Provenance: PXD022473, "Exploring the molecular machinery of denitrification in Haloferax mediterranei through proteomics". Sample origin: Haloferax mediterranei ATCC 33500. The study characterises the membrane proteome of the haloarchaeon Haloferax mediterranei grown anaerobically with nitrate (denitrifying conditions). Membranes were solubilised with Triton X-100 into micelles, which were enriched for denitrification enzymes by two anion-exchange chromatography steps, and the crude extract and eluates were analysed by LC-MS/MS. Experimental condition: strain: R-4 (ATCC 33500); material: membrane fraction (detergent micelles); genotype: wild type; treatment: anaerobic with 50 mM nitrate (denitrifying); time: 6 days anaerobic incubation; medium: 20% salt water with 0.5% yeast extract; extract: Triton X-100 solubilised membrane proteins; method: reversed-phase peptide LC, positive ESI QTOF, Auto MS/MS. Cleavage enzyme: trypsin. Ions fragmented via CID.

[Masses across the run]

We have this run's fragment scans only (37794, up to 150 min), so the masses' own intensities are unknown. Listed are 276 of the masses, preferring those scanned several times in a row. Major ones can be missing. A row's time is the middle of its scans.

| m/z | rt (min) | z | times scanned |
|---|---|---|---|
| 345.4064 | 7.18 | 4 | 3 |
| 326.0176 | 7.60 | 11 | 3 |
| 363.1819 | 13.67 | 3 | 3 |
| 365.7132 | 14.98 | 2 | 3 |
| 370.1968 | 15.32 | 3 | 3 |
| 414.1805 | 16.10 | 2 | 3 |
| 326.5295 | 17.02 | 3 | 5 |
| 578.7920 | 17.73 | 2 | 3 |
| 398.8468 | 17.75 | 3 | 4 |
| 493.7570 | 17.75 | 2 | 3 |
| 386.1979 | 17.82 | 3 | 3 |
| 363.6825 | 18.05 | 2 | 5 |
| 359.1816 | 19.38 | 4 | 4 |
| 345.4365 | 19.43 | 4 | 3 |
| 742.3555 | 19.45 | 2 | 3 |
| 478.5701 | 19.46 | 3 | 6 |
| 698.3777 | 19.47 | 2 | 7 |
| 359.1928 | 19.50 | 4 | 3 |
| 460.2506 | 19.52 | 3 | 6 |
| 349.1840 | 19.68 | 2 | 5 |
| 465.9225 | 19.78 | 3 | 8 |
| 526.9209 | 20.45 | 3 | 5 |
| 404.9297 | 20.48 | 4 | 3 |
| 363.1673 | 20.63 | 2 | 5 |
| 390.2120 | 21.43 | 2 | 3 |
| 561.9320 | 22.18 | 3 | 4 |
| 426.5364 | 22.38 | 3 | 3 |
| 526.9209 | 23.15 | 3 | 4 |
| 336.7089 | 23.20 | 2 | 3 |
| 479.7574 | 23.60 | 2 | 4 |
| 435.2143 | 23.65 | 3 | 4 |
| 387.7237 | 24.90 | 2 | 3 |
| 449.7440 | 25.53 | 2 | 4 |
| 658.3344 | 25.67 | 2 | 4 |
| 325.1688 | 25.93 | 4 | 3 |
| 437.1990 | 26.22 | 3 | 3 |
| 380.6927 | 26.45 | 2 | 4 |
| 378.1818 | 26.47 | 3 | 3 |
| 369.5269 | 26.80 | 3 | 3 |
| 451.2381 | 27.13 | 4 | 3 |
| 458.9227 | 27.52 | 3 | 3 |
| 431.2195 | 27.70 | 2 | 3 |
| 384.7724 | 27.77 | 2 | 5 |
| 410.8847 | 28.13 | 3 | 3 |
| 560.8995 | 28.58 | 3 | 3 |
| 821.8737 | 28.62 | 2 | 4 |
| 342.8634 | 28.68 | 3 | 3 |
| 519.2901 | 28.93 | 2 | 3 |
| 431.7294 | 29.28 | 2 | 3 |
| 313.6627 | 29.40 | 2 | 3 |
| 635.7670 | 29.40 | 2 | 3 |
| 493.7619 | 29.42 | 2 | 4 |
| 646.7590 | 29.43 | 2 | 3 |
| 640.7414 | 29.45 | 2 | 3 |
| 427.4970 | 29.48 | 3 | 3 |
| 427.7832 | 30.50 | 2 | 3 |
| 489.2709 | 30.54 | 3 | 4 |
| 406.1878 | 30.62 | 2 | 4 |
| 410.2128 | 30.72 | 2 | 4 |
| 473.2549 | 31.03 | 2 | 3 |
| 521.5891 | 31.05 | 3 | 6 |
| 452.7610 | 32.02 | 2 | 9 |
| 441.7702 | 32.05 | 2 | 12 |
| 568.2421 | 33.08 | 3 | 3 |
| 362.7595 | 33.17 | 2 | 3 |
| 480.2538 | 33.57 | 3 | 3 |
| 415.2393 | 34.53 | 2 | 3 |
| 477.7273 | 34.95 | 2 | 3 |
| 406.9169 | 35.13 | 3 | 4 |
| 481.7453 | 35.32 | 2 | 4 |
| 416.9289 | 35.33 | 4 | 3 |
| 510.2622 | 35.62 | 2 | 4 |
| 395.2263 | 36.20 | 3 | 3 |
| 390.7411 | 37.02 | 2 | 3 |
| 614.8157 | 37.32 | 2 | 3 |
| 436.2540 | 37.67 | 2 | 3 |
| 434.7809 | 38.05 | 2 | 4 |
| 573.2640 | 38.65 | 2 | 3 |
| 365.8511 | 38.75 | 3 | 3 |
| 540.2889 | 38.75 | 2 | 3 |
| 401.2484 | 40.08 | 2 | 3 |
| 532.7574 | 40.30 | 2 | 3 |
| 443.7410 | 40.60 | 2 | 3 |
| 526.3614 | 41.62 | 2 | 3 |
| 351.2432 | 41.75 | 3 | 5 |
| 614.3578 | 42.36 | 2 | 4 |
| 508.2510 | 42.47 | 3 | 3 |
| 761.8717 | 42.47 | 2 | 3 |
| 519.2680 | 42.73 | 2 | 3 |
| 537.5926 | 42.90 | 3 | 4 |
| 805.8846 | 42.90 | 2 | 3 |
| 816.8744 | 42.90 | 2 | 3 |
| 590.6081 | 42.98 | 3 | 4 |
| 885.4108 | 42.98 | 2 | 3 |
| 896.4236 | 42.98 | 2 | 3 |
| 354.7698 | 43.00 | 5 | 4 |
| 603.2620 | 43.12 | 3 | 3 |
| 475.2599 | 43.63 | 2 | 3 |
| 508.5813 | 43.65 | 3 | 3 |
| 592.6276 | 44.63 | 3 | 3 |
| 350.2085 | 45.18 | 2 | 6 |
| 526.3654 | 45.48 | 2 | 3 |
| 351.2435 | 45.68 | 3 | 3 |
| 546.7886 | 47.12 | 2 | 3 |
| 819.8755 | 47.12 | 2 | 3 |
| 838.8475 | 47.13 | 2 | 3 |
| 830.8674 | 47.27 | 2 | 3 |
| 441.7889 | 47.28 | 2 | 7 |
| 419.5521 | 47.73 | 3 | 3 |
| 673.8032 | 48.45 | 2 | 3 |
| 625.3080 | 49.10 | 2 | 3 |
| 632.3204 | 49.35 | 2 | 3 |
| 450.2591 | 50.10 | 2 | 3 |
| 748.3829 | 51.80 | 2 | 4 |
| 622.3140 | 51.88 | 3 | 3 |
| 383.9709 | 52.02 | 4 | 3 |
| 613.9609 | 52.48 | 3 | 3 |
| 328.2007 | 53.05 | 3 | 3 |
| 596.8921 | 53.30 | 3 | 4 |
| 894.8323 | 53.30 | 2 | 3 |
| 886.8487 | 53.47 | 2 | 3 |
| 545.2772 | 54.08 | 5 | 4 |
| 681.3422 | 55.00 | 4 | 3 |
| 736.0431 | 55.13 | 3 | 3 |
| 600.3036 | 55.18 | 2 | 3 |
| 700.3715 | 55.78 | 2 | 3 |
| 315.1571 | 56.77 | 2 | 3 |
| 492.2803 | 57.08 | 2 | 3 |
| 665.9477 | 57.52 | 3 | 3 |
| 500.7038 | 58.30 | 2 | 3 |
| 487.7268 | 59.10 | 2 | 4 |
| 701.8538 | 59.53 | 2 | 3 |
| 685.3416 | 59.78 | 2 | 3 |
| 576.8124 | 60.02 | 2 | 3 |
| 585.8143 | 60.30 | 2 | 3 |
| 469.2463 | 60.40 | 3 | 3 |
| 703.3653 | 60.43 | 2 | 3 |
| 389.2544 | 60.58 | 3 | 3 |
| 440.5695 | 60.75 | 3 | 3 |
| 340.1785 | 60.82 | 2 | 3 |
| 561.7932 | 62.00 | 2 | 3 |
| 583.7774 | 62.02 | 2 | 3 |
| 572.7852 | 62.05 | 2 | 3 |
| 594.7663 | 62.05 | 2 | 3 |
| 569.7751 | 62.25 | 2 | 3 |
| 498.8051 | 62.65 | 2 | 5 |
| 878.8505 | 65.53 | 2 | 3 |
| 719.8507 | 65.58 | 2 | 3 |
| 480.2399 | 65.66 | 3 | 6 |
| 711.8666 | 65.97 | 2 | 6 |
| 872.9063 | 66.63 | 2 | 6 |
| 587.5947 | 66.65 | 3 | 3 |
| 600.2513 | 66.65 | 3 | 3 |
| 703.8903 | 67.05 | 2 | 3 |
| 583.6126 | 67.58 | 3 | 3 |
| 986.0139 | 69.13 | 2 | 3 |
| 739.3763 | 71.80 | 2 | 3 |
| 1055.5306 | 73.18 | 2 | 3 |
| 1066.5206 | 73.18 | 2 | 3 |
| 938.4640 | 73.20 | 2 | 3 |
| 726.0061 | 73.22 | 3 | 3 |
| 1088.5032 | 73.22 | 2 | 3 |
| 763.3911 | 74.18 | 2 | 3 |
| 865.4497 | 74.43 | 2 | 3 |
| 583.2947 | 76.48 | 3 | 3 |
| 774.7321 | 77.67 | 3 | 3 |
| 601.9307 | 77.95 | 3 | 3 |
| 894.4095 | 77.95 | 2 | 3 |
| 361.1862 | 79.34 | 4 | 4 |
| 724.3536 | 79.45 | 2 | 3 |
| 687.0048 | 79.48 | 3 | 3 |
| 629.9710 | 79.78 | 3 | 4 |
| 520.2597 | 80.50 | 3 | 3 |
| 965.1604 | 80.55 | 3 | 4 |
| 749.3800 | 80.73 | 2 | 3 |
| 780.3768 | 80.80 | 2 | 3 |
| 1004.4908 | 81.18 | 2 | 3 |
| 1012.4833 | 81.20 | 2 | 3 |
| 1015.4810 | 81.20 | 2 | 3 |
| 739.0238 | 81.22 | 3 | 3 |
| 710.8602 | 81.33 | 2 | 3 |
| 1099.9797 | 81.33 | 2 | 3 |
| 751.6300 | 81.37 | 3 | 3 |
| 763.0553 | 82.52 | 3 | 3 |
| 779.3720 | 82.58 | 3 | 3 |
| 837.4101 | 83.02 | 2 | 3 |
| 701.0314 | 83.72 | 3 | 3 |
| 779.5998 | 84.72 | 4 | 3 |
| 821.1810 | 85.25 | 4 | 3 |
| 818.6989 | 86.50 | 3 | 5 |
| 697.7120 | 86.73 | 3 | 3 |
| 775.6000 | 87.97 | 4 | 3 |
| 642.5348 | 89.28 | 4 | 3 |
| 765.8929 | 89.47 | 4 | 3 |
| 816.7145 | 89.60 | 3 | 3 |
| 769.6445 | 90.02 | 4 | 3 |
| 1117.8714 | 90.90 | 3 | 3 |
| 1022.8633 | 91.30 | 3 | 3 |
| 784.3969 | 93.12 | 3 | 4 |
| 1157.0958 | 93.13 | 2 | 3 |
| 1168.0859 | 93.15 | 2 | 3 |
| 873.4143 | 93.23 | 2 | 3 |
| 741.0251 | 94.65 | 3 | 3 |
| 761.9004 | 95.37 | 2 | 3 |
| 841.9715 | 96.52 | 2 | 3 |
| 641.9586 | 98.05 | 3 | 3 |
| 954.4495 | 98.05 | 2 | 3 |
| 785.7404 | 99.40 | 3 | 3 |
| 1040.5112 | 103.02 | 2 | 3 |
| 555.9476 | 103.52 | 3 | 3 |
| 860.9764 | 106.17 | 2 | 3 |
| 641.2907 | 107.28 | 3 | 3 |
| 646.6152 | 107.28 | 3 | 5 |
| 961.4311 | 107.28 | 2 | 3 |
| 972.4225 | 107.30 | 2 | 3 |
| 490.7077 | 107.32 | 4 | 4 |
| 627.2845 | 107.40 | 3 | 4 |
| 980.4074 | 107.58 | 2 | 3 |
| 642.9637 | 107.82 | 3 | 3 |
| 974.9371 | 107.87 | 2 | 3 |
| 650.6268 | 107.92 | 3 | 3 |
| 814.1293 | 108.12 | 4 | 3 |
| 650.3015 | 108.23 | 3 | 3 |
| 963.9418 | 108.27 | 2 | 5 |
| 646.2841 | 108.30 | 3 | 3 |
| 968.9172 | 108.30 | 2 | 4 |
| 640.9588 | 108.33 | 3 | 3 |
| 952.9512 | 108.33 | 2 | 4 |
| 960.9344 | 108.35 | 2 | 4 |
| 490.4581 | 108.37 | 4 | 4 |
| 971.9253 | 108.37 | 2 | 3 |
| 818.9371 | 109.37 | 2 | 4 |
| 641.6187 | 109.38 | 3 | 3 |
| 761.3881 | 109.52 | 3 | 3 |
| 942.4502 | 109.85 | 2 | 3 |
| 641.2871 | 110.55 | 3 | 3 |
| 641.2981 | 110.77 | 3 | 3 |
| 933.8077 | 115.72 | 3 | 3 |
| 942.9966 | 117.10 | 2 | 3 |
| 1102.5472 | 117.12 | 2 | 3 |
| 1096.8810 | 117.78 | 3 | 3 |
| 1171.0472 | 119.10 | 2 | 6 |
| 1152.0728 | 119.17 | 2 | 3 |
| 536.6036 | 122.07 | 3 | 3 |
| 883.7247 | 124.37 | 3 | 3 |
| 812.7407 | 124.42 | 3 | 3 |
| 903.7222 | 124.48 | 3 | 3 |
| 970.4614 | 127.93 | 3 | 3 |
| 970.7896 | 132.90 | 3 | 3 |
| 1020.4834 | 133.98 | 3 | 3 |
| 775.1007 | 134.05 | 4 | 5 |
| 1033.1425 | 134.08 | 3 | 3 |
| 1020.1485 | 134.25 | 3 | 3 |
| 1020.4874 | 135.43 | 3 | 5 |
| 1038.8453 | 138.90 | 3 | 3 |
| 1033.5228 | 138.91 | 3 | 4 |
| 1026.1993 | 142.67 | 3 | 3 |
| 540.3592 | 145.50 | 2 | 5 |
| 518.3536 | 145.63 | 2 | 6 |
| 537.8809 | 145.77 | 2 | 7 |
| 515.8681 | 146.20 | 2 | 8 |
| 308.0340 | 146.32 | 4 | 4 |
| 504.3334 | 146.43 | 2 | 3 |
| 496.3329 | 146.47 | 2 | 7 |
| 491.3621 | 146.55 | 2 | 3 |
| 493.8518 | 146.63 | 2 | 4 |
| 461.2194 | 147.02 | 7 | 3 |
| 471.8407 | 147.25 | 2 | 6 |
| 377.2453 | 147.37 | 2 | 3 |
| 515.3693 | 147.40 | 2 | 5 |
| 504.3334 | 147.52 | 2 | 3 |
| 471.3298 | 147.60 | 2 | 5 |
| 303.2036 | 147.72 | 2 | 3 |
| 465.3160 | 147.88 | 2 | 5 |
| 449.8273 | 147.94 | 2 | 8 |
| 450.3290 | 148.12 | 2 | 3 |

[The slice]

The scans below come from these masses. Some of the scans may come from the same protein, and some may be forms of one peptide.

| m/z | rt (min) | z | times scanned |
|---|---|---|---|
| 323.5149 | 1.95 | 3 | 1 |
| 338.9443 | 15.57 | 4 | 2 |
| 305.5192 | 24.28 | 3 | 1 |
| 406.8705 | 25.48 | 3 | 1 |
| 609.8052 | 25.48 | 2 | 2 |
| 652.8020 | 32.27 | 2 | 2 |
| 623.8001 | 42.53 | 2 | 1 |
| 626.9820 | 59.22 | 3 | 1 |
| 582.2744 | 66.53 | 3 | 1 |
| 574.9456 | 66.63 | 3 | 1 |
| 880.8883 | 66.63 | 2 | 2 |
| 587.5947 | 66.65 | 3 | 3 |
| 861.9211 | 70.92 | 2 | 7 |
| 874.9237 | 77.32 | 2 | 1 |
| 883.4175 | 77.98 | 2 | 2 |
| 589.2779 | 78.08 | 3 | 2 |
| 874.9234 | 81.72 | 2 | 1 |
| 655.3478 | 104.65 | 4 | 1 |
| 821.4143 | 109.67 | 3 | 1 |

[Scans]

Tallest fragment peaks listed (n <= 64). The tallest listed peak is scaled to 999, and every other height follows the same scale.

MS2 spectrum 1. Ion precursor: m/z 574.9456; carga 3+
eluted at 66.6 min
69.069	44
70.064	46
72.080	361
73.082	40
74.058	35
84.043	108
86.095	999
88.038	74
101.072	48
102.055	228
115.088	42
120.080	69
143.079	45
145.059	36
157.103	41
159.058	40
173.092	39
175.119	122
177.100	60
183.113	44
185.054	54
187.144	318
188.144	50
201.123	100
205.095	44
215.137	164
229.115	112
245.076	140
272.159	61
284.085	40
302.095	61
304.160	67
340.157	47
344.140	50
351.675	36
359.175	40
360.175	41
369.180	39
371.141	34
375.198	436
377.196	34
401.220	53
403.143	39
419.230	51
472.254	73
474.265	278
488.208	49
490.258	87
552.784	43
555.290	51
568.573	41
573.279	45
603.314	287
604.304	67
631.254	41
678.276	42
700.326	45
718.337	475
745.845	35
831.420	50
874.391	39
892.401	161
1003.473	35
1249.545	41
Top hit: TLGFATEGDIDEVAER (prob. 99%)
Protein: Poly(3-hydroxyalkanoate) polymerase subunit PhaE (phaE, I3R9Z3)
Assigned peaks: V immonium = 72.080, V immonium iso1 = 73.082, E-H2O immonium = 84.043, L/I immonium = 86.095, D immonium = 88.038, E immonium = 102.055, F immonium = 120.080, int. AT = 173.092, y1 = 175.119, int. GF-CO = 177.100, a2 = 187.144, int. GF = 205.095, b2 = 215.137, int. DE = 245.076, b3 = 272.159, int. EGD-H2O = 284.085, int. EGD = 302.095, y2 = 304.160, y3 = 375.198, b4-H2O = 401.220, int. TEGD = 403.143, b4 = 419.230, b5-H2O = 472.254, y4 = 474.265, b5 = 490.258, y5 = 603.314, y6-H2O = 700.326, y6 = 718.337, y14-H2O(2+) = 745.845, y7 = 831.420, b9-H2O = 874.391, b9 = 892.401, y9 = 1003.473, b12 = 1249.545

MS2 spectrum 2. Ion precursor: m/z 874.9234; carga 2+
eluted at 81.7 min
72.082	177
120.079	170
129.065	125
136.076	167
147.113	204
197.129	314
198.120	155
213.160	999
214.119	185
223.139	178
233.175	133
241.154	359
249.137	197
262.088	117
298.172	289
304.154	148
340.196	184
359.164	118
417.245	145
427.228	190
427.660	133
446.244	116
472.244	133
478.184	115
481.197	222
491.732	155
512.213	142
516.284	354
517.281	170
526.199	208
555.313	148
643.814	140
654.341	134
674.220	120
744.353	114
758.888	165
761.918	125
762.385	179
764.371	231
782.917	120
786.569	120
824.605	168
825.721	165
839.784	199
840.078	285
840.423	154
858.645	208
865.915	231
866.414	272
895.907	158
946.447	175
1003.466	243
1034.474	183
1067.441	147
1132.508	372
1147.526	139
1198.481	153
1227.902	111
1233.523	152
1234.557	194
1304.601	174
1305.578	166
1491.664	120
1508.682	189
Top hit: (+26)-TLGFATEGDIDEVAER (prob. 35%)
Protein: Poly(3-hydroxyalkanoate) polymerase subunit PhaE (phaE, I3R9Z3), if the peptide is right
Assigned peaks: V immonium = 72.082, F immonium = 120.079, a2 = 213.160, b2 = 241.154, b3 = 298.172, b4-H2O = 427.228, b5 = 516.284, prec-H2O(2+) = 865.915, prec-NH3(2+) = 866.414, y8 = 946.447, y9 = 1003.466, y10 = 1132.508, y12 = 1304.601, y14-NH3 = 1491.664, y14 = 1508.682

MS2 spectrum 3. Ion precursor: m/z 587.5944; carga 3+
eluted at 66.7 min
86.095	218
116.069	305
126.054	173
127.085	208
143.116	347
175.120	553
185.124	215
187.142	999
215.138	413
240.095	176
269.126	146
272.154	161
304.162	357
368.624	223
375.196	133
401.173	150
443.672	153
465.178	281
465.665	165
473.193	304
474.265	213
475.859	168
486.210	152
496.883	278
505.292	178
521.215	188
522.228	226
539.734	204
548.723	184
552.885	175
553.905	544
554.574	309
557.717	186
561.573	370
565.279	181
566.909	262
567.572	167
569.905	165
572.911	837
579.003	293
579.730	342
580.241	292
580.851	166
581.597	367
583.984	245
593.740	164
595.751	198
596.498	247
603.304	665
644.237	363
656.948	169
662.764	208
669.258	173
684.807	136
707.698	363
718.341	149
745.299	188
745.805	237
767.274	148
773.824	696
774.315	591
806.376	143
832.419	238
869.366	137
Compared with scan 1, this peptide measures about 37.95 Da heavier. The peaks in common include scan 1's b2, y1, y2, y3, y4, y5 and y6.
Top hit: TLGFATEGDIDEVAER + a calcium ion in place of two protons (+37.947 Da) (site open) (prob. 90%)
Protein: Poly(3-hydroxyalkanoate) polymerase subunit PhaE (phaE, I3R9Z3)
Assigned peaks: L/I immonium = 86.095, y1 = 175.120, a2 = 187.142, b2 = 215.138, y2 = 304.162, y3 = 375.196, y4 = 474.265, y9(2+) = 521.215, prec-H2O(3+) = 581.597, y5 = 603.304, y12-H2O(2+) = 662.764, y6 = 718.341, y13(2+) = 745.299, y13(2+) iso1 = 745.805, y14(2+) = 773.824

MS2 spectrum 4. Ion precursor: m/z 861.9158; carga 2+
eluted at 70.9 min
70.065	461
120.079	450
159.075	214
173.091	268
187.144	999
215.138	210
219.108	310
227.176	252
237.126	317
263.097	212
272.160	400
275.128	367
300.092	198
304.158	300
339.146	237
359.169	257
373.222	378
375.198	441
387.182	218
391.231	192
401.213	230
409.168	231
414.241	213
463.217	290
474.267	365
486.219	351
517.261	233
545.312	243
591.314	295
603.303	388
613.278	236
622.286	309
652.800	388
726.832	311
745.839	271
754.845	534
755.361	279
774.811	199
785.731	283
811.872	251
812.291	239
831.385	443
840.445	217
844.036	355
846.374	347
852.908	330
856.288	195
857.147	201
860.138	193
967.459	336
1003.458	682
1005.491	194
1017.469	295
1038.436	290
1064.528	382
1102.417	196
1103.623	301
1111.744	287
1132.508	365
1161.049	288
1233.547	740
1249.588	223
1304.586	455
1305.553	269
Same neutral mass as scan 1, at another charge, but 4 min later. The peaks in common include that scan's b2, b3, y2, y3, y4, y5 and y9.
Top hit: TLGFATEGDIDEVAER (prob. 99%)
Protein: Poly(3-hydroxyalkanoate) polymerase subunit PhaE (phaE, I3R9Z3)
Assigned peaks: F immonium = 120.079, a2 = 187.144, b2 = 215.138, b3 = 272.160, y2 = 304.158, y3 = 375.198, b4-H2O = 401.213, y4 = 474.267, b6 = 591.314, y5 = 603.303, y12(2+) = 652.800, y14-H2O(2+) = 745.839, y14(2+) = 754.845, prec-H2O(2+) = 852.908, y9 = 1003.458, b10 = 1005.491, y10 = 1132.508, y11 = 1233.547, y12 = 1304.586

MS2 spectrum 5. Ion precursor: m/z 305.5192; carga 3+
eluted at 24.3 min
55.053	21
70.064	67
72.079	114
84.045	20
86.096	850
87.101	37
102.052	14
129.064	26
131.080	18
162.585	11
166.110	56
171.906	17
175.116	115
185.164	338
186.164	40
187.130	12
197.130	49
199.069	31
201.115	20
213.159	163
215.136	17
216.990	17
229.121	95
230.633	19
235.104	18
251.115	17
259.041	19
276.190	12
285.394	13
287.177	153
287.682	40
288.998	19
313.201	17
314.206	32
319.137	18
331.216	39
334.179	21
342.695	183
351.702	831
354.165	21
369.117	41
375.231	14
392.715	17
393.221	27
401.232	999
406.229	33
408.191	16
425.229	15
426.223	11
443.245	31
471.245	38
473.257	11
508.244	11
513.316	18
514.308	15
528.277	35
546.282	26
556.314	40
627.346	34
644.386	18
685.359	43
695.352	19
Top hit: LVELERR (prob. 99%)
Protein: Poly(3-hydroxyalkanoate) polymerase subunit PhaE (phaE, I3R9Z3)
Assigned peaks: V immonium = 72.079, E-H2O immonium = 84.045, L/I immonium = 86.096, L/I immonium iso1 = 87.101, y1 = 175.116, a2 = 185.164, b2 = 213.159, y3(2+) = 230.633, y4(2+) = 287.177, a3 = 314.206, y2 = 331.216, y5-H2O(2+) = 342.695, y5(2+) = 351.702, y6-NH3(2+) = 392.715, y6(2+) = 401.232, int. VELE = 471.245, int. ELER = 528.277, y4-NH3 = 556.314, y5-NH3 = 685.359

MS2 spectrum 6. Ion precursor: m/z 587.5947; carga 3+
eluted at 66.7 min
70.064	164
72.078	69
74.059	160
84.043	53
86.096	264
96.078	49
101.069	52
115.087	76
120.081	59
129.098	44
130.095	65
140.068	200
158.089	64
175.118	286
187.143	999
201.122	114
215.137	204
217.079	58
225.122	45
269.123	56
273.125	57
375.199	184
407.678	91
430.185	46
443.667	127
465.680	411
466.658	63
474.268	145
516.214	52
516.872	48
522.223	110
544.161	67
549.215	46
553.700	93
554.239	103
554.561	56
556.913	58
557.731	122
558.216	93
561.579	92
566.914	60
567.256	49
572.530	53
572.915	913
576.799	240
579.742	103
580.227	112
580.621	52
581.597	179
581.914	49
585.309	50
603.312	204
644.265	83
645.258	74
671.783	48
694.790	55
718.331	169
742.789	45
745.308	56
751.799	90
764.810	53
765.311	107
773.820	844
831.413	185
Same precursor as scan 3 and at about the same time. A modification may sit on another residue here, which would move the fragments between the two sites. The peaks in common include scan 3's b2, y1, y3, y4, y5, y6, y13(2+) and y14(2+).
Top hit: TLGFATEGDIDEVAER and a calcium ion in place of two protons (+37.947 Da), position not fixed by the fragments (prob. 90%)
Protein: Poly(3-hydroxyalkanoate) polymerase subunit PhaE (phaE, I3R9Z3)
Assigned peaks: V immonium = 72.078, T immonium = 74.059, E-H2O immonium = 84.043, L/I immonium = 86.096, F immonium = 120.081, y1 = 175.118, a2 = 187.143, b2 = 215.137, y3 = 375.199, y4 = 474.268, y14(3+) = 516.214, prec-H2O(3+) = 581.597, prec-NH3(3+) = 581.914, y5-H2O = 585.309, y5 = 603.312, y12(2+) = 671.783, y6 = 718.331, y13(2+) = 745.308, y14-H2O(2+) = 764.810, y14-NH3(2+) = 765.311, y14(2+) = 773.820, y7 = 831.413

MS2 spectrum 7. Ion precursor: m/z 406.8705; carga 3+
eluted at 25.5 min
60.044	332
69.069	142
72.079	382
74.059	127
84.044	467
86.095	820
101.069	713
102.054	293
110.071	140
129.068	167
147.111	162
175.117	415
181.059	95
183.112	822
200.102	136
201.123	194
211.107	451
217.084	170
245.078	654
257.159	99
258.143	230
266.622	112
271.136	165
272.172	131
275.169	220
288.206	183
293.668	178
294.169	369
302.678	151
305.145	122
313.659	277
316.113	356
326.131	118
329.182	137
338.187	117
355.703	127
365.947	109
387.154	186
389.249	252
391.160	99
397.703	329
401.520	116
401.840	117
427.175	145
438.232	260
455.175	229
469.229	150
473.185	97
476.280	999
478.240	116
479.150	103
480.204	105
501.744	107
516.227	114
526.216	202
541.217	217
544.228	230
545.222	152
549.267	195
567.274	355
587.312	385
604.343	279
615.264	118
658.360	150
Top hit: EVDEAAQSTLR (prob. 99%)
Protein: Poly(3-hydroxyalkanoate) polymerase subunit PhaE (phaE, I3R9Z3)
Assigned peaks: S immonium = 60.044, V immonium = 72.079, T immonium = 74.059, E-H2O immonium = 84.044, L/I immonium = 86.095, a1 = 102.054, y1 = 175.117, int. AQ = 200.102, a2 = 201.123, b2-H2O = 211.107, int. DE-CO = 217.084, int. DE = 245.078, y2 = 288.206, y5-H2O(2+) = 293.668, y5(2+) = 302.678, int. DEA = 316.113, b3-H2O = 326.131, y6-H2O(2+) = 329.182, y6(2+) = 338.187, y3 = 389.249, y8(2+) = 438.232, b4-H2O = 455.175, b4 = 473.185, y4 = 476.280, a5 = 516.227, b5-H2O = 526.216, b5 = 544.228, y5-NH3 = 587.312, y5 = 604.343, b6 = 615.264, y6-NH3 = 658.360

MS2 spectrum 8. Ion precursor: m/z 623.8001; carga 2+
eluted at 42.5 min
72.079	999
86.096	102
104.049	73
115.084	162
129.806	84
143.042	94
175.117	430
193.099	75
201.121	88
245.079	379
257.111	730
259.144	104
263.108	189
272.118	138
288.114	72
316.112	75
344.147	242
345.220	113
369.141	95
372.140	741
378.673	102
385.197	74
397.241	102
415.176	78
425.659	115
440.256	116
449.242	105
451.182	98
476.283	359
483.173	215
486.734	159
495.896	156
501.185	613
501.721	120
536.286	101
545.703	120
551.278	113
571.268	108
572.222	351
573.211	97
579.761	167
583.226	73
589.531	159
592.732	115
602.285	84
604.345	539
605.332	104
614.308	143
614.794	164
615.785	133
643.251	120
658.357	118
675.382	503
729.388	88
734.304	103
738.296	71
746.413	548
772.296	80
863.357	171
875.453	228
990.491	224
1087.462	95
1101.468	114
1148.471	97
Against scan 7, the neutral mass is about 28.00 Da heavier. Recurring here: scan 7's y1, y4 and y5. Shifted by that mass: that scan's b4 to 501.185, b5 to 572.222, b6 to 643.251.
Top hit: (fo)-EVDEAAQSTLR (prob. 90%)
Protein: Poly(3-hydroxyalkanoate) polymerase subunit PhaE (phaE, I3R9Z3)
Assigned peaks: V immonium = 72.079, L/I immonium = 86.096, y1 = 175.117, b2 = 257.111, int. DEA = 316.112, a3 = 344.147, b3 = 372.140, y4 = 476.283, b4-H2O = 483.173, y9-H2O(2+) = 486.734, b4 = 501.185, y10-H2O(2+) = 536.286, b5 = 572.222, y5 = 604.345, prec-H2O(2+) = 614.794, b6 = 643.251, y6-NH3 = 658.357, y6 = 675.382, y7-NH3 = 729.388, y7 = 746.413, y8 = 875.453, y9 = 990.491

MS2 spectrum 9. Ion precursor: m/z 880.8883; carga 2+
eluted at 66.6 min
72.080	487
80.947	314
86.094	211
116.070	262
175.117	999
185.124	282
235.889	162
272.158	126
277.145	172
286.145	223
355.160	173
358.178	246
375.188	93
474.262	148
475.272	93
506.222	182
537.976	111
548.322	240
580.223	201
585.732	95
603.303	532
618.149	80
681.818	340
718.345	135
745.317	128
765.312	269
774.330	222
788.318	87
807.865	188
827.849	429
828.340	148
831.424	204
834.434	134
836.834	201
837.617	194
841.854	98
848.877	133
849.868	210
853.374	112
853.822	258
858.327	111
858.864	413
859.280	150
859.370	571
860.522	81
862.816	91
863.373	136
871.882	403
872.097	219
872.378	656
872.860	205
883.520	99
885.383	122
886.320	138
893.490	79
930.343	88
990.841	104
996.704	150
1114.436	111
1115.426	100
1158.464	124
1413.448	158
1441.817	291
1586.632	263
Top hit: TLGFATEGDIDEVAER with a calcium ion in place of two protons (+37.947 Da); the site is not settled (prob. 40%)
Protein: Poly(3-hydroxyalkanoate) polymerase subunit PhaE (phaE, I3R9Z3), if the peptide is right
Assigned peaks: V immonium = 72.080, L/I immonium = 86.094, y1 = 175.117, b3 = 272.158, y2-H2O = 286.145, y3-NH3 = 358.178, y4 = 474.262, y10(2+) = 585.732, y5 = 603.303, y6 = 718.345, y13(2+) = 745.317, y14-NH3(2+) = 765.312, y7 = 831.424, prec-H2O(2+) = 871.882, prec-NH3(2+) = 872.378, b9 = 930.343, b11 = 1158.464, b15 = 1586.632

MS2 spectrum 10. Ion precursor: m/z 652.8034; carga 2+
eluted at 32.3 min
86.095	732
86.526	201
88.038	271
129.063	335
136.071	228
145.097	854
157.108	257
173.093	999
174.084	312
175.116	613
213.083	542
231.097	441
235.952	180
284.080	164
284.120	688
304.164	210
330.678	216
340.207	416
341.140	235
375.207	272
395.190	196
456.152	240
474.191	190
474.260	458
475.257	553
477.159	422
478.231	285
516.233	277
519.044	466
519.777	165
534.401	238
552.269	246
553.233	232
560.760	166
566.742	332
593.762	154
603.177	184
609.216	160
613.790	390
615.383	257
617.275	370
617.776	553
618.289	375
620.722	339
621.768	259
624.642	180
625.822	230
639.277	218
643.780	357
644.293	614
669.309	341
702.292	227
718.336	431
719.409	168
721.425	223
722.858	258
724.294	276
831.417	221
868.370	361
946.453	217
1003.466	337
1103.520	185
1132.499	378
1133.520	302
Relative to scan 1, this peptide measures about 418.22 Da lighter. The peaks in common include that scan's y1, y2, y4, y6, y7 and y9. Shifted by that mass: scan 1's b9 to 474.191 (b5 here).
Top hit: ATEGDIDEVAER (prob. 99%)
Protein: Poly(3-hydroxyalkanoate) polymerase subunit PhaE (phaE, I3R9Z3)
Assigned peaks: L/I immonium = 86.095, D immonium = 88.038, a2 = 145.097, y1-H2O = 157.108, b2 = 173.093, y1 = 175.116, b3-H2O = 284.120, y2 = 304.164, b4-H2O = 341.140, b5 = 474.191, y4 = 474.260, y11(2+) = 617.275, y11(2+) iso1 = 617.776, prec-NH3(2+) = 644.293, b7 = 702.292, y6 = 718.336, y7 = 831.417, y8 = 946.453, y9 = 1003.466, y10 = 1132.499

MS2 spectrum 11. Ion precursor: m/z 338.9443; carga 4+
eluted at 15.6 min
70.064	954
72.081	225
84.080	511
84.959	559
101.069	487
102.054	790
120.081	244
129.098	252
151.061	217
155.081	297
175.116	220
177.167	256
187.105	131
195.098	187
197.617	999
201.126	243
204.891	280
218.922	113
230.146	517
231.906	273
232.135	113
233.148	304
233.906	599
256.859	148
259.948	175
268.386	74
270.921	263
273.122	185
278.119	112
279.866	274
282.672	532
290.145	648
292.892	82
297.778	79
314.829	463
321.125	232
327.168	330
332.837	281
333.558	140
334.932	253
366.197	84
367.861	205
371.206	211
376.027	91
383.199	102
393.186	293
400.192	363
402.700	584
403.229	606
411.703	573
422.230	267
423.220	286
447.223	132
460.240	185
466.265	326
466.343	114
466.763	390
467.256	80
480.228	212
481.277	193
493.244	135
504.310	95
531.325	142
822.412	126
Top hit: RQHAVETKLDR (prob. 90%)
Protein: Poly(3-hydroxyalkanoate) polymerase subunit PhaE (phaE, I3R9Z3)
Assigned peaks: V immonium = 72.081, K-NH3 immonium = 84.080, E immonium = 102.054, y1 = 175.116, y2-NH3 = 273.122, y2 = 290.145, y3 = 403.229, b3 = 422.230, y8(2+) = 466.265, b8-H2O(2+) = 466.763, b8-NH3(2+) = 467.256, y4 = 531.325, b7 = 822.412

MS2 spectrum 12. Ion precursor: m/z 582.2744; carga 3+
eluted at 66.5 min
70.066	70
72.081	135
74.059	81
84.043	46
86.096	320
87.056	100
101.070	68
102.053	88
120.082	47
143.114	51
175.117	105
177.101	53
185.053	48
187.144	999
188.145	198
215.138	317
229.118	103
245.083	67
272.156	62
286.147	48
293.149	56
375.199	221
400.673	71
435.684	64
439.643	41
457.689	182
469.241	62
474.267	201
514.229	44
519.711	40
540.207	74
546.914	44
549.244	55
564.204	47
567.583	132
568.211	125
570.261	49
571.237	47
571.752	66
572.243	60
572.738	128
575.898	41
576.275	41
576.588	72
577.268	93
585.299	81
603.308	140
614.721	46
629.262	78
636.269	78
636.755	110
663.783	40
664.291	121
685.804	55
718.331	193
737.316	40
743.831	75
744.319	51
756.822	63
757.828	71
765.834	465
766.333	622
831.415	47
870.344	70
Compared with scan 4, the neutral mass is about 21.98 Da heavier. Recurring here: scan 4's b2, b3, y3, y4 and y5. Shifted by that mass, divided by the ion's charge: that scan's y12(2+) to 663.783, y14(2+) to 765.834.
Top hit: TLGFATEGDIDEVAER with a sodium ion in place of a proton (+21.982 Da); the site is not settled (prob. 90%)
Protein: Poly(3-hydroxyalkanoate) polymerase subunit PhaE (phaE, I3R9Z3)
Assigned peaks: V immonium = 72.081, a1 = 74.059, E-H2O immonium = 84.043, L/I immonium = 86.096, E immonium = 102.053, F immonium = 120.082, y1 = 175.117, a2 = 187.144, a2 iso1 = 188.145, b2 = 215.138, y4-NH3(2+) = 229.118, b3 = 272.156, y2-H2O = 286.147, y5-H2O(2+) = 293.149, y3 = 375.199, y4 = 474.267, prec-H2O(3+) = 576.275, prec-NH3(3+) = 576.588, y5-H2O = 585.299, y5 = 603.308, y12(2+) = 663.783, y6 = 718.331, y13(2+) = 737.316, y14-H2O(2+) = 756.822, y14(2+) = 765.834, y14(2+) iso1 = 766.333, y7 = 831.415

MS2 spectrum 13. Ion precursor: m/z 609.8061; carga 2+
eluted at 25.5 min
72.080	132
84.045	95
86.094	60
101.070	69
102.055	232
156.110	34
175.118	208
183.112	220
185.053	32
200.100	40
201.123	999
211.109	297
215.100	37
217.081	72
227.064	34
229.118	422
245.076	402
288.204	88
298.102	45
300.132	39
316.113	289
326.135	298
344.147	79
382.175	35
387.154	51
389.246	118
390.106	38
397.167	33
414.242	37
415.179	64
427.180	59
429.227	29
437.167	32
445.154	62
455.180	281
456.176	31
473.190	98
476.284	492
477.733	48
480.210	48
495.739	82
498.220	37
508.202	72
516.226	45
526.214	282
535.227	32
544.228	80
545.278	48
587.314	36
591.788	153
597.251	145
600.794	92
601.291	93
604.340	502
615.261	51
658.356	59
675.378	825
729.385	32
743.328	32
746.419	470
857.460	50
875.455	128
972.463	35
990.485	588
The same neutral mass as scan 7, at another charge and at about the same time. The peaks in common include that scan's b4, b5, b6, y1, y2, y3, y4 and y5.
Top hit: EVDEAAQSTLR (prob. 99%)
Protein: Poly(3-hydroxyalkanoate) polymerase subunit PhaE (phaE, I3R9Z3)
Assigned peaks: V immonium = 72.080, E-H2O immonium = 84.045, L/I immonium = 86.094, Q immonium = 101.070, a1 = 102.055, y1 = 175.118, a2 = 201.123, b2-H2O = 211.109, int. DE-CO = 217.081, int. DE-H2O = 227.064, b2 = 229.118, int. DE = 245.076, y2 = 288.204, int. DEA-H2O = 298.102, int. DEA = 316.113, b3-H2O = 326.135, b3 = 344.147, y3 = 389.246, int. VDEA = 415.179, y8-H2O(2+) = 429.227, b4-H2O = 455.180, b4 = 473.190, y4 = 476.284, y9(2+) = 495.739, a5 = 516.226, b5-H2O = 526.214, b5 = 544.228, y10(2+) = 545.278, y5-NH3 = 587.314, b6-H2O = 597.251, prec-H2O(2+) = 600.794, prec-NH3(2+) = 601.291, y5 = 604.340, b6 = 615.261, y6-NH3 = 658.356, y6 = 675.378, y7-NH3 = 729.385, b7 = 743.328, y7 = 746.419, y8-H2O = 857.460, y8 = 875.455, y9-H2O = 972.463, y9 = 990.485

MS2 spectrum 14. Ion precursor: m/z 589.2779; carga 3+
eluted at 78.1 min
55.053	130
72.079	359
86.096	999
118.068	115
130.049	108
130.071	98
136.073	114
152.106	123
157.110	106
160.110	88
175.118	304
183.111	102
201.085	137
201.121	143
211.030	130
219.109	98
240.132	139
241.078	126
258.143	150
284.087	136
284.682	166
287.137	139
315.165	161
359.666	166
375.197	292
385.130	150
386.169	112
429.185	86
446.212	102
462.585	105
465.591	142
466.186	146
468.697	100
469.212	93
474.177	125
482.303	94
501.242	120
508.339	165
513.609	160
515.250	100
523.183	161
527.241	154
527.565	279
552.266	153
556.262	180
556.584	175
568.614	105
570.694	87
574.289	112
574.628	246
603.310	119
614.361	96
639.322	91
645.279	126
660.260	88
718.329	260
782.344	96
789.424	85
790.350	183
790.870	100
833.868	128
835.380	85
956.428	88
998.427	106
Top hit: (carb)-TLGFATEGDIDEVAER (prob. 40%)
Protein: Poly(3-hydroxyalkanoate) polymerase subunit PhaE (phaE, I3R9Z3), if the peptide is right
Assigned peaks: V immonium = 72.079, L/I immonium = 86.096, y1-H2O = 157.110, y1 = 175.118, b2-H2O = 240.132, b2 = 258.143, y2-NH3 = 287.137, b3 = 315.165, y6(2+) = 359.666, y3 = 375.197, y5 = 603.310, y6 = 718.329

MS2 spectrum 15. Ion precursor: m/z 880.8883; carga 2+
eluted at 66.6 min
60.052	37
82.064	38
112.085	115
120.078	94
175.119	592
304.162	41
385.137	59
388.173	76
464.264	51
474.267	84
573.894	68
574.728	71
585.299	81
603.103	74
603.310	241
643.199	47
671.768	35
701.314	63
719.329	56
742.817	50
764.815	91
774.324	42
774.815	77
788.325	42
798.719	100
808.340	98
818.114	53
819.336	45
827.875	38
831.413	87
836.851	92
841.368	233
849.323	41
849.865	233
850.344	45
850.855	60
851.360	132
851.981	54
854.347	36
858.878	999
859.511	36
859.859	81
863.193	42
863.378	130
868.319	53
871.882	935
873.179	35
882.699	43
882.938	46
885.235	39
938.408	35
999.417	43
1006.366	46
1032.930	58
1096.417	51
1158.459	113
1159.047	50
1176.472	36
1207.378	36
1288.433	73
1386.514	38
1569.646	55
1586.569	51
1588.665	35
Top hit: TLGFATEGDIDEVAER plus a calcium ion in place of two protons (+37.947 Da), site not determined (prob. 35%)
Protein: Poly(3-hydroxyalkanoate) polymerase subunit PhaE (phaE, I3R9Z3), if the peptide is right
Assigned peaks: R-NH3 immonium = 112.085, F immonium = 120.078, y1 = 175.119, y2 = 304.162, y4 = 474.267, y5-H2O = 585.299, y5 = 603.310, y12(2+) = 671.768, y6-NH3 = 701.314, y14-H2O(2+) = 764.815, y7 = 831.413, prec-H2O(2+) = 871.882, b11 = 1158.459

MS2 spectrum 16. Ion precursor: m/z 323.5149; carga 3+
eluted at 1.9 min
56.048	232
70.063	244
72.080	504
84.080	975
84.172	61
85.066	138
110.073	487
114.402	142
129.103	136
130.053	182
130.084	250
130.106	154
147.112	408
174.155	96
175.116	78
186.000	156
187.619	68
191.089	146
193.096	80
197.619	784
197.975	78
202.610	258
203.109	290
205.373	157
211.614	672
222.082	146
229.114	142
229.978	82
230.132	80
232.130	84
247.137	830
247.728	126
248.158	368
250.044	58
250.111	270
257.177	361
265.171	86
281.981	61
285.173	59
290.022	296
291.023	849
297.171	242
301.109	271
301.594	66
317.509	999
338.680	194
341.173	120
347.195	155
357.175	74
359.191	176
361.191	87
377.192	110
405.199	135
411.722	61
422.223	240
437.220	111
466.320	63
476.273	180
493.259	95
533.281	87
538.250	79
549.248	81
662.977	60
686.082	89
Top hit: RQHAVETK (prob. 98%)
Protein: Poly(3-hydroxyalkanoate) polymerase subunit PhaE (phaE, I3R9Z3)
Assigned peaks: V immonium = 72.080, K-NH3 immonium = 84.080, H immonium = 110.073, y1-H2O = 129.103, y1-NH3 = 130.084, y1 = 147.112, b3-H2O(2+) = 202.610, b3(2+) = 211.614, b4(2+) = 247.137, y2 = 248.158, a2 = 257.177, b2 = 285.173, prec-H2O(3+) = 317.509, y3-H2O = 359.191, b6(2+) = 361.191, b3-NH3 = 405.199, b7(2+) = 411.722, b3 = 422.223, y4 = 476.273, b4 = 493.259

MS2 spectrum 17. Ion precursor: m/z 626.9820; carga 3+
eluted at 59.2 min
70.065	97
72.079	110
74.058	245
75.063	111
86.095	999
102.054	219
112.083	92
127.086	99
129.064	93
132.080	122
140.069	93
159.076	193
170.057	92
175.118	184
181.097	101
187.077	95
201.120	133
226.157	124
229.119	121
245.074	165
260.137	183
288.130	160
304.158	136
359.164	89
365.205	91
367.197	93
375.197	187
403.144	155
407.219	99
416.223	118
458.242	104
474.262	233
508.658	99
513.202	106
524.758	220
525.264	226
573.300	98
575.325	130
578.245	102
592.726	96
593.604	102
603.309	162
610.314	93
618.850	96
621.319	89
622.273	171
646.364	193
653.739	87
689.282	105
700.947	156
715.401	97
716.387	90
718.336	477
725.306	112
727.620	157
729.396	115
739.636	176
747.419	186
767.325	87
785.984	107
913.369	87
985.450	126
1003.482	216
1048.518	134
Relative to scan 4, this peptide measures about 156.11 Da heavier. Recurring here: that scan's y2, y3, y4 and y5. Shifted by that mass: that scan's b6 to 747.419 (b7 here).
Top hit: RTLGFATEGDIDEVAER (prob. 99%)
Protein: Poly(3-hydroxyalkanoate) polymerase subunit PhaE (phaE, I3R9Z3)
Assigned peaks: V immonium = 72.079, L/I immonium = 86.095, E immonium = 102.054, y1 = 175.118, int. DI = 229.119, int. DE = 245.074, y2 = 304.158, b7-H2O(2+) = 365.205, y3 = 375.197, int. TEGD = 403.144, b9-H2O(2+) = 458.242, y4 = 474.262, b10(2+) = 524.758, b10(2+) iso1 = 525.264, b5 = 575.325, y5 = 603.309, b6 = 646.364, y6 = 718.336, b7-H2O = 729.396, b7 = 747.419, y9-H2O = 985.450, y9 = 1003.482, b10 = 1048.518

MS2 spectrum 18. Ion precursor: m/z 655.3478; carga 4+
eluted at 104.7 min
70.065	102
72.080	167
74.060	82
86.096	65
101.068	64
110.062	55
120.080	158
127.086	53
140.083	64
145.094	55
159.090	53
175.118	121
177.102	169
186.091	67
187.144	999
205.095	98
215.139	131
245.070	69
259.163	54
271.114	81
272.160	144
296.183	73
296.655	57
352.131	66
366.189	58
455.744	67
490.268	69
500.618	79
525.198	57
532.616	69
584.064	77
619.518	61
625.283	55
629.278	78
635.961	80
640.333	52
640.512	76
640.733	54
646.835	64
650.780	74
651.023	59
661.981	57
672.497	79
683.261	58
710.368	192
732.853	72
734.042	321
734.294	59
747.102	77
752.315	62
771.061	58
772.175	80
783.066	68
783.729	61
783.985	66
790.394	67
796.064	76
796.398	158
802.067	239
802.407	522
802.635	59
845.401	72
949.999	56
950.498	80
Relative to scan 1, this peptide measures about 895.55 Da heavier. The peaks in common include that scan's b2, b3, b5 and y1.
Top hit: TLGFATEGDIDEVAERLVELERR (prob. 75%)
Protein: Poly(3-hydroxyalkanoate) polymerase subunit PhaE (phaE, I3R9Z3), if the peptide is right
Assigned peaks: V immonium = 72.080, a1 = 74.060, L/I immonium = 86.096, F immonium = 120.080, y1 = 175.118, int. GF-CO = 177.102, a2 = 187.144, int. GF = 205.095, b2 = 215.139, b3 = 272.160, b5 = 490.268, y18(3+) = 710.368, y19(3+) = 734.042, y20(3+) = 783.066, y21(3+) = 802.067, y21(3+) iso1 = 802.407, y16(2+) = 949.999, y16(2+) iso1 = 950.498

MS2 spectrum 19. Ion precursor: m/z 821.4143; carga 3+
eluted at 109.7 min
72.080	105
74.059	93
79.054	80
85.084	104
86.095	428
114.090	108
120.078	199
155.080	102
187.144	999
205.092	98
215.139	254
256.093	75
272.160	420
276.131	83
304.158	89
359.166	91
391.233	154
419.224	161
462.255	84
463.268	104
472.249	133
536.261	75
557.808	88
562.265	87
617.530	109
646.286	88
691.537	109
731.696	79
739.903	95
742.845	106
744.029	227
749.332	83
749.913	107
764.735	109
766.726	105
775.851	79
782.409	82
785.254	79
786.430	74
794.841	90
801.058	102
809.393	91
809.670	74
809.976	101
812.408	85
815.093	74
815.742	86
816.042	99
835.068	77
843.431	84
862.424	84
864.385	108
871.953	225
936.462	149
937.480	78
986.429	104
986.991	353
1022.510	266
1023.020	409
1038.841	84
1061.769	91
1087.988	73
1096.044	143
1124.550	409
Compared with scan 4, the neutral mass is about 739.40 Da heavier. Shared peaks include that scan's b2, b3 and y2. Shifted by that mass, divided by the ion's charge: that scan's y12(2+) to 1022.510 (y18(2+) here), y14(2+) to 1124.550 (y20(2+) here).
Top hit: TLGFATEGDIDEVAERLVELER (prob. 90%)
Protein: Poly(3-hydroxyalkanoate) polymerase subunit PhaE (phaE, I3R9Z3)
Assigned peaks: V immonium = 72.080, a1 = 74.059, L/I immonium = 86.095, F immonium = 120.078, a2 = 187.144, b2 = 215.139, b3 = 272.160, int. GFA = 276.131, y2 = 304.158, a4 = 391.233, b4 = 419.224, b5-H2O = 472.249, y9(2+) = 557.808, prec-NH3(3+) = 815.742, y14(2+) = 843.431, y15(2+) = 871.953, y16(2+) = 936.462, y17(2+) = 986.991, y18(2+) = 1022.510, y18(2+) iso1 = 1023.020, y19(2+) = 1096.044, y20(2+) = 1124.550

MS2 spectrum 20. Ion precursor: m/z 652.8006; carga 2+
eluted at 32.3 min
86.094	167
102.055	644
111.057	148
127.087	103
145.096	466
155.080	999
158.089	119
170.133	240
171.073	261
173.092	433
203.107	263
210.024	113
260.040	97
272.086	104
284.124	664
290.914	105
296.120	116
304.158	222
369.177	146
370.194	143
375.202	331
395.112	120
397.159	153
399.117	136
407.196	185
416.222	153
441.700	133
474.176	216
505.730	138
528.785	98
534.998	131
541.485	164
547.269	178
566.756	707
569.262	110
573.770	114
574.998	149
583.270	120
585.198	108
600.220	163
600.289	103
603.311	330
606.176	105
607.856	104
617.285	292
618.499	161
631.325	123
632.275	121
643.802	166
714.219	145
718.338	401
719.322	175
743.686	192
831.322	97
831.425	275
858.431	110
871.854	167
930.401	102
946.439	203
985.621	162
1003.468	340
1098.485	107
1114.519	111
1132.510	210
The same precursor as scan 10 and at about the same time. The peaks in common include scan 10's b2, y2, y6, y7, y8, y9, y10 and y11(2+).
Top hit: ATEGDIDEVAER (prob. 99%)
Protein: Poly(3-hydroxyalkanoate) polymerase subunit PhaE (phaE, I3R9Z3)
Assigned peaks: L/I immonium = 86.094, E immonium = 102.055, a2 = 145.096, b2-H2O = 155.080, b2 = 173.092, b3-H2O = 284.124, y2 = 304.158, y3 = 375.202, y7(2+) = 416.222, b5 = 474.176, y10(2+) = 566.756, b6-H2O = 569.262, y5 = 603.311, y11(2+) = 617.285, prec-H2O(2+) = 643.802, y6 = 718.338, b8 = 831.322, y7 = 831.425, b9 = 930.401, y8 = 946.439, y9 = 1003.468, y10-H2O = 1114.519, y10 = 1132.510

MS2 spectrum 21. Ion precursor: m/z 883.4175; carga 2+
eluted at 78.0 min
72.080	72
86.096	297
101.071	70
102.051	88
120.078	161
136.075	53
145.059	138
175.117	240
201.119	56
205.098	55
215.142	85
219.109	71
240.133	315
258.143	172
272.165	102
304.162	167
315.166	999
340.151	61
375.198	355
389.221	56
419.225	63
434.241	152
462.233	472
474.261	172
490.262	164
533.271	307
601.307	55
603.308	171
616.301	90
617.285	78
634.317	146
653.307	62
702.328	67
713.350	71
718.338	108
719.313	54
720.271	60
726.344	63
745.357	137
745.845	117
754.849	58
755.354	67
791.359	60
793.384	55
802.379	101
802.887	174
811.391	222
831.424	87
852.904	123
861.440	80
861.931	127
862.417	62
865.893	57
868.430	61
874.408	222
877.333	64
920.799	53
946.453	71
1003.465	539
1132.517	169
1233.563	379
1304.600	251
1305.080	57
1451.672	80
Relative to scan 4, this peptide measures about 43.00 Da heavier. The peaks in common include scan 4's y3, y4, y5, y9, y10, y11, y12 and y14(2+). Moved by the same mass: scan 4's b2 to 258.143, b3 to 315.166, b6 to 634.317.
Top hit: (carb)-TLGFATEGDIDEVAER (prob. 90%)
Protein: Poly(3-hydroxyalkanoate) polymerase subunit PhaE (phaE, I3R9Z3)
Assigned peaks: V immonium = 72.080, L/I immonium = 86.096, F immonium = 120.078, b1 = 145.059, y1 = 175.117, int. GF = 205.098, b2-H2O = 240.133, b2 = 258.143, y2 = 304.162, b3 = 315.166, y3 = 375.198, int. LGFA = 389.221, a4 = 434.241, b4 = 462.233, y4 = 474.261, b5 = 533.271, y5 = 603.308, b6-H2O = 616.301, y11(2+) = 617.285, b6 = 634.317, y6 = 718.338, y13(2+) = 726.344, b7-H2O = 745.357, y14-H2O(2+) = 745.845, y14(2+) = 754.849, y14(2+) iso1 = 755.354, b8-H2O = 802.379, y15-NH3(2+) = 802.887, y15(2+) = 811.391, y7 = 831.424, prec-H2O(2+) = 874.408, y8 = 946.453, y9 = 1003.465, y10 = 1132.517, y11 = 1233.563, y12 = 1304.600, y13 = 1451.672

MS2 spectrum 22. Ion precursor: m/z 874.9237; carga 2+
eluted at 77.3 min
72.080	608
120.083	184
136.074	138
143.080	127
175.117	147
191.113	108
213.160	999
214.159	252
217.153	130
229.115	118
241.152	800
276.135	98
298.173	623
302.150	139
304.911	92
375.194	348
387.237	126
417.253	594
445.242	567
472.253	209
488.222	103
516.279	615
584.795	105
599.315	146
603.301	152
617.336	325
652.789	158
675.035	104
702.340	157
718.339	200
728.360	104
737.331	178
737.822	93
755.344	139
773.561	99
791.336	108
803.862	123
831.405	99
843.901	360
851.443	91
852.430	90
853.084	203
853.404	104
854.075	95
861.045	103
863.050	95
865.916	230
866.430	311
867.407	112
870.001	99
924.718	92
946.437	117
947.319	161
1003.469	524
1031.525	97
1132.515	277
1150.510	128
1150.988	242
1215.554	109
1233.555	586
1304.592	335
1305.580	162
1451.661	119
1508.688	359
Relative to scan 4, this peptide measures about 26.02 Da heavier. Recurring here: scan 4's y3, y5, y9, y10, y11 and y12. Shifted by that mass: that scan's b2 to 241.152, b3 to 298.173, b6 to 617.336, b10 to 1031.525.
Top hit: (+26)-TLGFATEGDIDEVAER (prob. 85%)
Protein: Poly(3-hydroxyalkanoate) polymerase subunit PhaE (phaE, I3R9Z3)
Assigned peaks: V immonium = 72.080, F immonium = 120.083, y1 = 175.117, a2 = 213.160, int. DI = 229.115, b2 = 241.152, int. GFA = 276.135, b3 = 298.173, y3 = 375.194, b4 = 445.242, b5 = 516.279, b6-H2O = 599.315, y5 = 603.301, b6 = 617.336, y6 = 718.339, b7-H2O = 728.360, y7 = 831.405, prec-H2O(2+) = 865.916, y8 = 946.437, y9 = 1003.469, b10 = 1031.525, y10 = 1132.515, y11-H2O = 1215.554, y11 = 1233.555, y12 = 1304.592, y13 = 1451.661, y14 = 1508.688

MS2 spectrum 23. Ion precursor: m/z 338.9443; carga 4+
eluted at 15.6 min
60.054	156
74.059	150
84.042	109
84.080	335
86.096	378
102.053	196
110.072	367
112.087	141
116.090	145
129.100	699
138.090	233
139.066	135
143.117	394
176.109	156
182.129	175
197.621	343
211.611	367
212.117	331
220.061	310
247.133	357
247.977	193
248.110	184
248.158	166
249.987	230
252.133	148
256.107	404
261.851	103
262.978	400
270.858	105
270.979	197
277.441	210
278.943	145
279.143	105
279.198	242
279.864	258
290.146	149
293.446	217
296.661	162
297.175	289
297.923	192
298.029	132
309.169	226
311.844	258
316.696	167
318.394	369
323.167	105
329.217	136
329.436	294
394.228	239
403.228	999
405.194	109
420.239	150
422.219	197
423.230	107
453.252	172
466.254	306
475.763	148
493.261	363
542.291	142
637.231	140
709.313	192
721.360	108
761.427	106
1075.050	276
Same precursor as scan 11 and at about the same time. The peaks in common include that scan's b3, y2 and y3.
Top hit: RQHAVETKLDR (prob. 90%)
Protein: Poly(3-hydroxyalkanoate) polymerase subunit PhaE (phaE, I3R9Z3)
Assigned peaks: T immonium = 74.059, K-NH3 immonium = 84.080, L/I immonium = 86.096, E immonium = 102.053, H immonium = 110.072, R-NH3 immonium = 112.087, b4(2+) = 247.133, y2 = 290.146, y5(2+) = 316.696, a3 = 394.228, y3 = 403.228, b3-NH3 = 405.194, b3 = 422.219, b8(2+) = 475.763, b4 = 493.261, b6 = 721.360, y6 = 761.427

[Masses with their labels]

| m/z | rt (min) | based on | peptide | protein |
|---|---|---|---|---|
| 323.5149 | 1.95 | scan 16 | RQHAVETK | phaE |
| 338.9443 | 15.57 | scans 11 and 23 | RQHAVETKLDR | phaE |
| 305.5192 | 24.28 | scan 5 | LVELERR | phaE |
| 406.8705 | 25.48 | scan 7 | EVDEAAQSTLR | phaE |
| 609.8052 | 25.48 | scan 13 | EVDEAAQSTLR | phaE |
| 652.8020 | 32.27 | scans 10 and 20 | ATEGDIDEVAER | phaE |
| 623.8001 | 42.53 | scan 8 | (fo)-EVDEAAQSTLR | phaE |
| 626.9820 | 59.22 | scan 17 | RTLGFATEGDIDEVAER | phaE |
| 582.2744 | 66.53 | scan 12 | TLGFATEGDIDEVAER and a sodium ion in place of a proton (+21.982 Da), position not fixed by the fragments | phaE |
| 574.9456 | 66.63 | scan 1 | TLGFATEGDIDEVAER | phaE |
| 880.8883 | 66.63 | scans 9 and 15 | TLGFATEGDIDEVAER, carrying a calcium ion in place of two protons (+37.947 Da) at an undetermined site (only a guess) | phaE, if the peptide is right |
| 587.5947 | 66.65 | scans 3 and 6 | TLGFATEGDIDEVAER plus a calcium ion in place of two protons (+37.947 Da), site not determined | phaE |
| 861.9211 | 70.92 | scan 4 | TLGFATEGDIDEVAER | phaE |
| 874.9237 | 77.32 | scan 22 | (+26)-TLGFATEGDIDEVAER | phaE |
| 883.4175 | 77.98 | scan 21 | (carb)-TLGFATEGDIDEVAER | phaE |
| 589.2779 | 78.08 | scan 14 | (carb)-TLGFATEGDIDEVAER (only a guess) | phaE, if the peptide is right |
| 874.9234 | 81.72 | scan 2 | (+26)-TLGFATEGDIDEVAER (only a guess) | phaE, if the peptide is right |
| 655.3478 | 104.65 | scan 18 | TLGFATEGDIDEVAERLVELERR (uncertain) | phaE, if the peptide is right |
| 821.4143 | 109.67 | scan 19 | TLGFATEGDIDEVAERLVELER | phaE |

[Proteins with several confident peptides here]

- Scans 1, 3, 4, 5, 6, 7, 8, 10, 11, 12, 13, 16, 17, 19, 20, 21, 22 and 23: 8 peptides of Poly(3-hydroxyalkanoate) polymerase subunit PhaE (phaE, I3R9Z3). These scans cover residues 130-173 of its 182 residues. Scans 2, 9, 14, 15 and 18 may belong here too.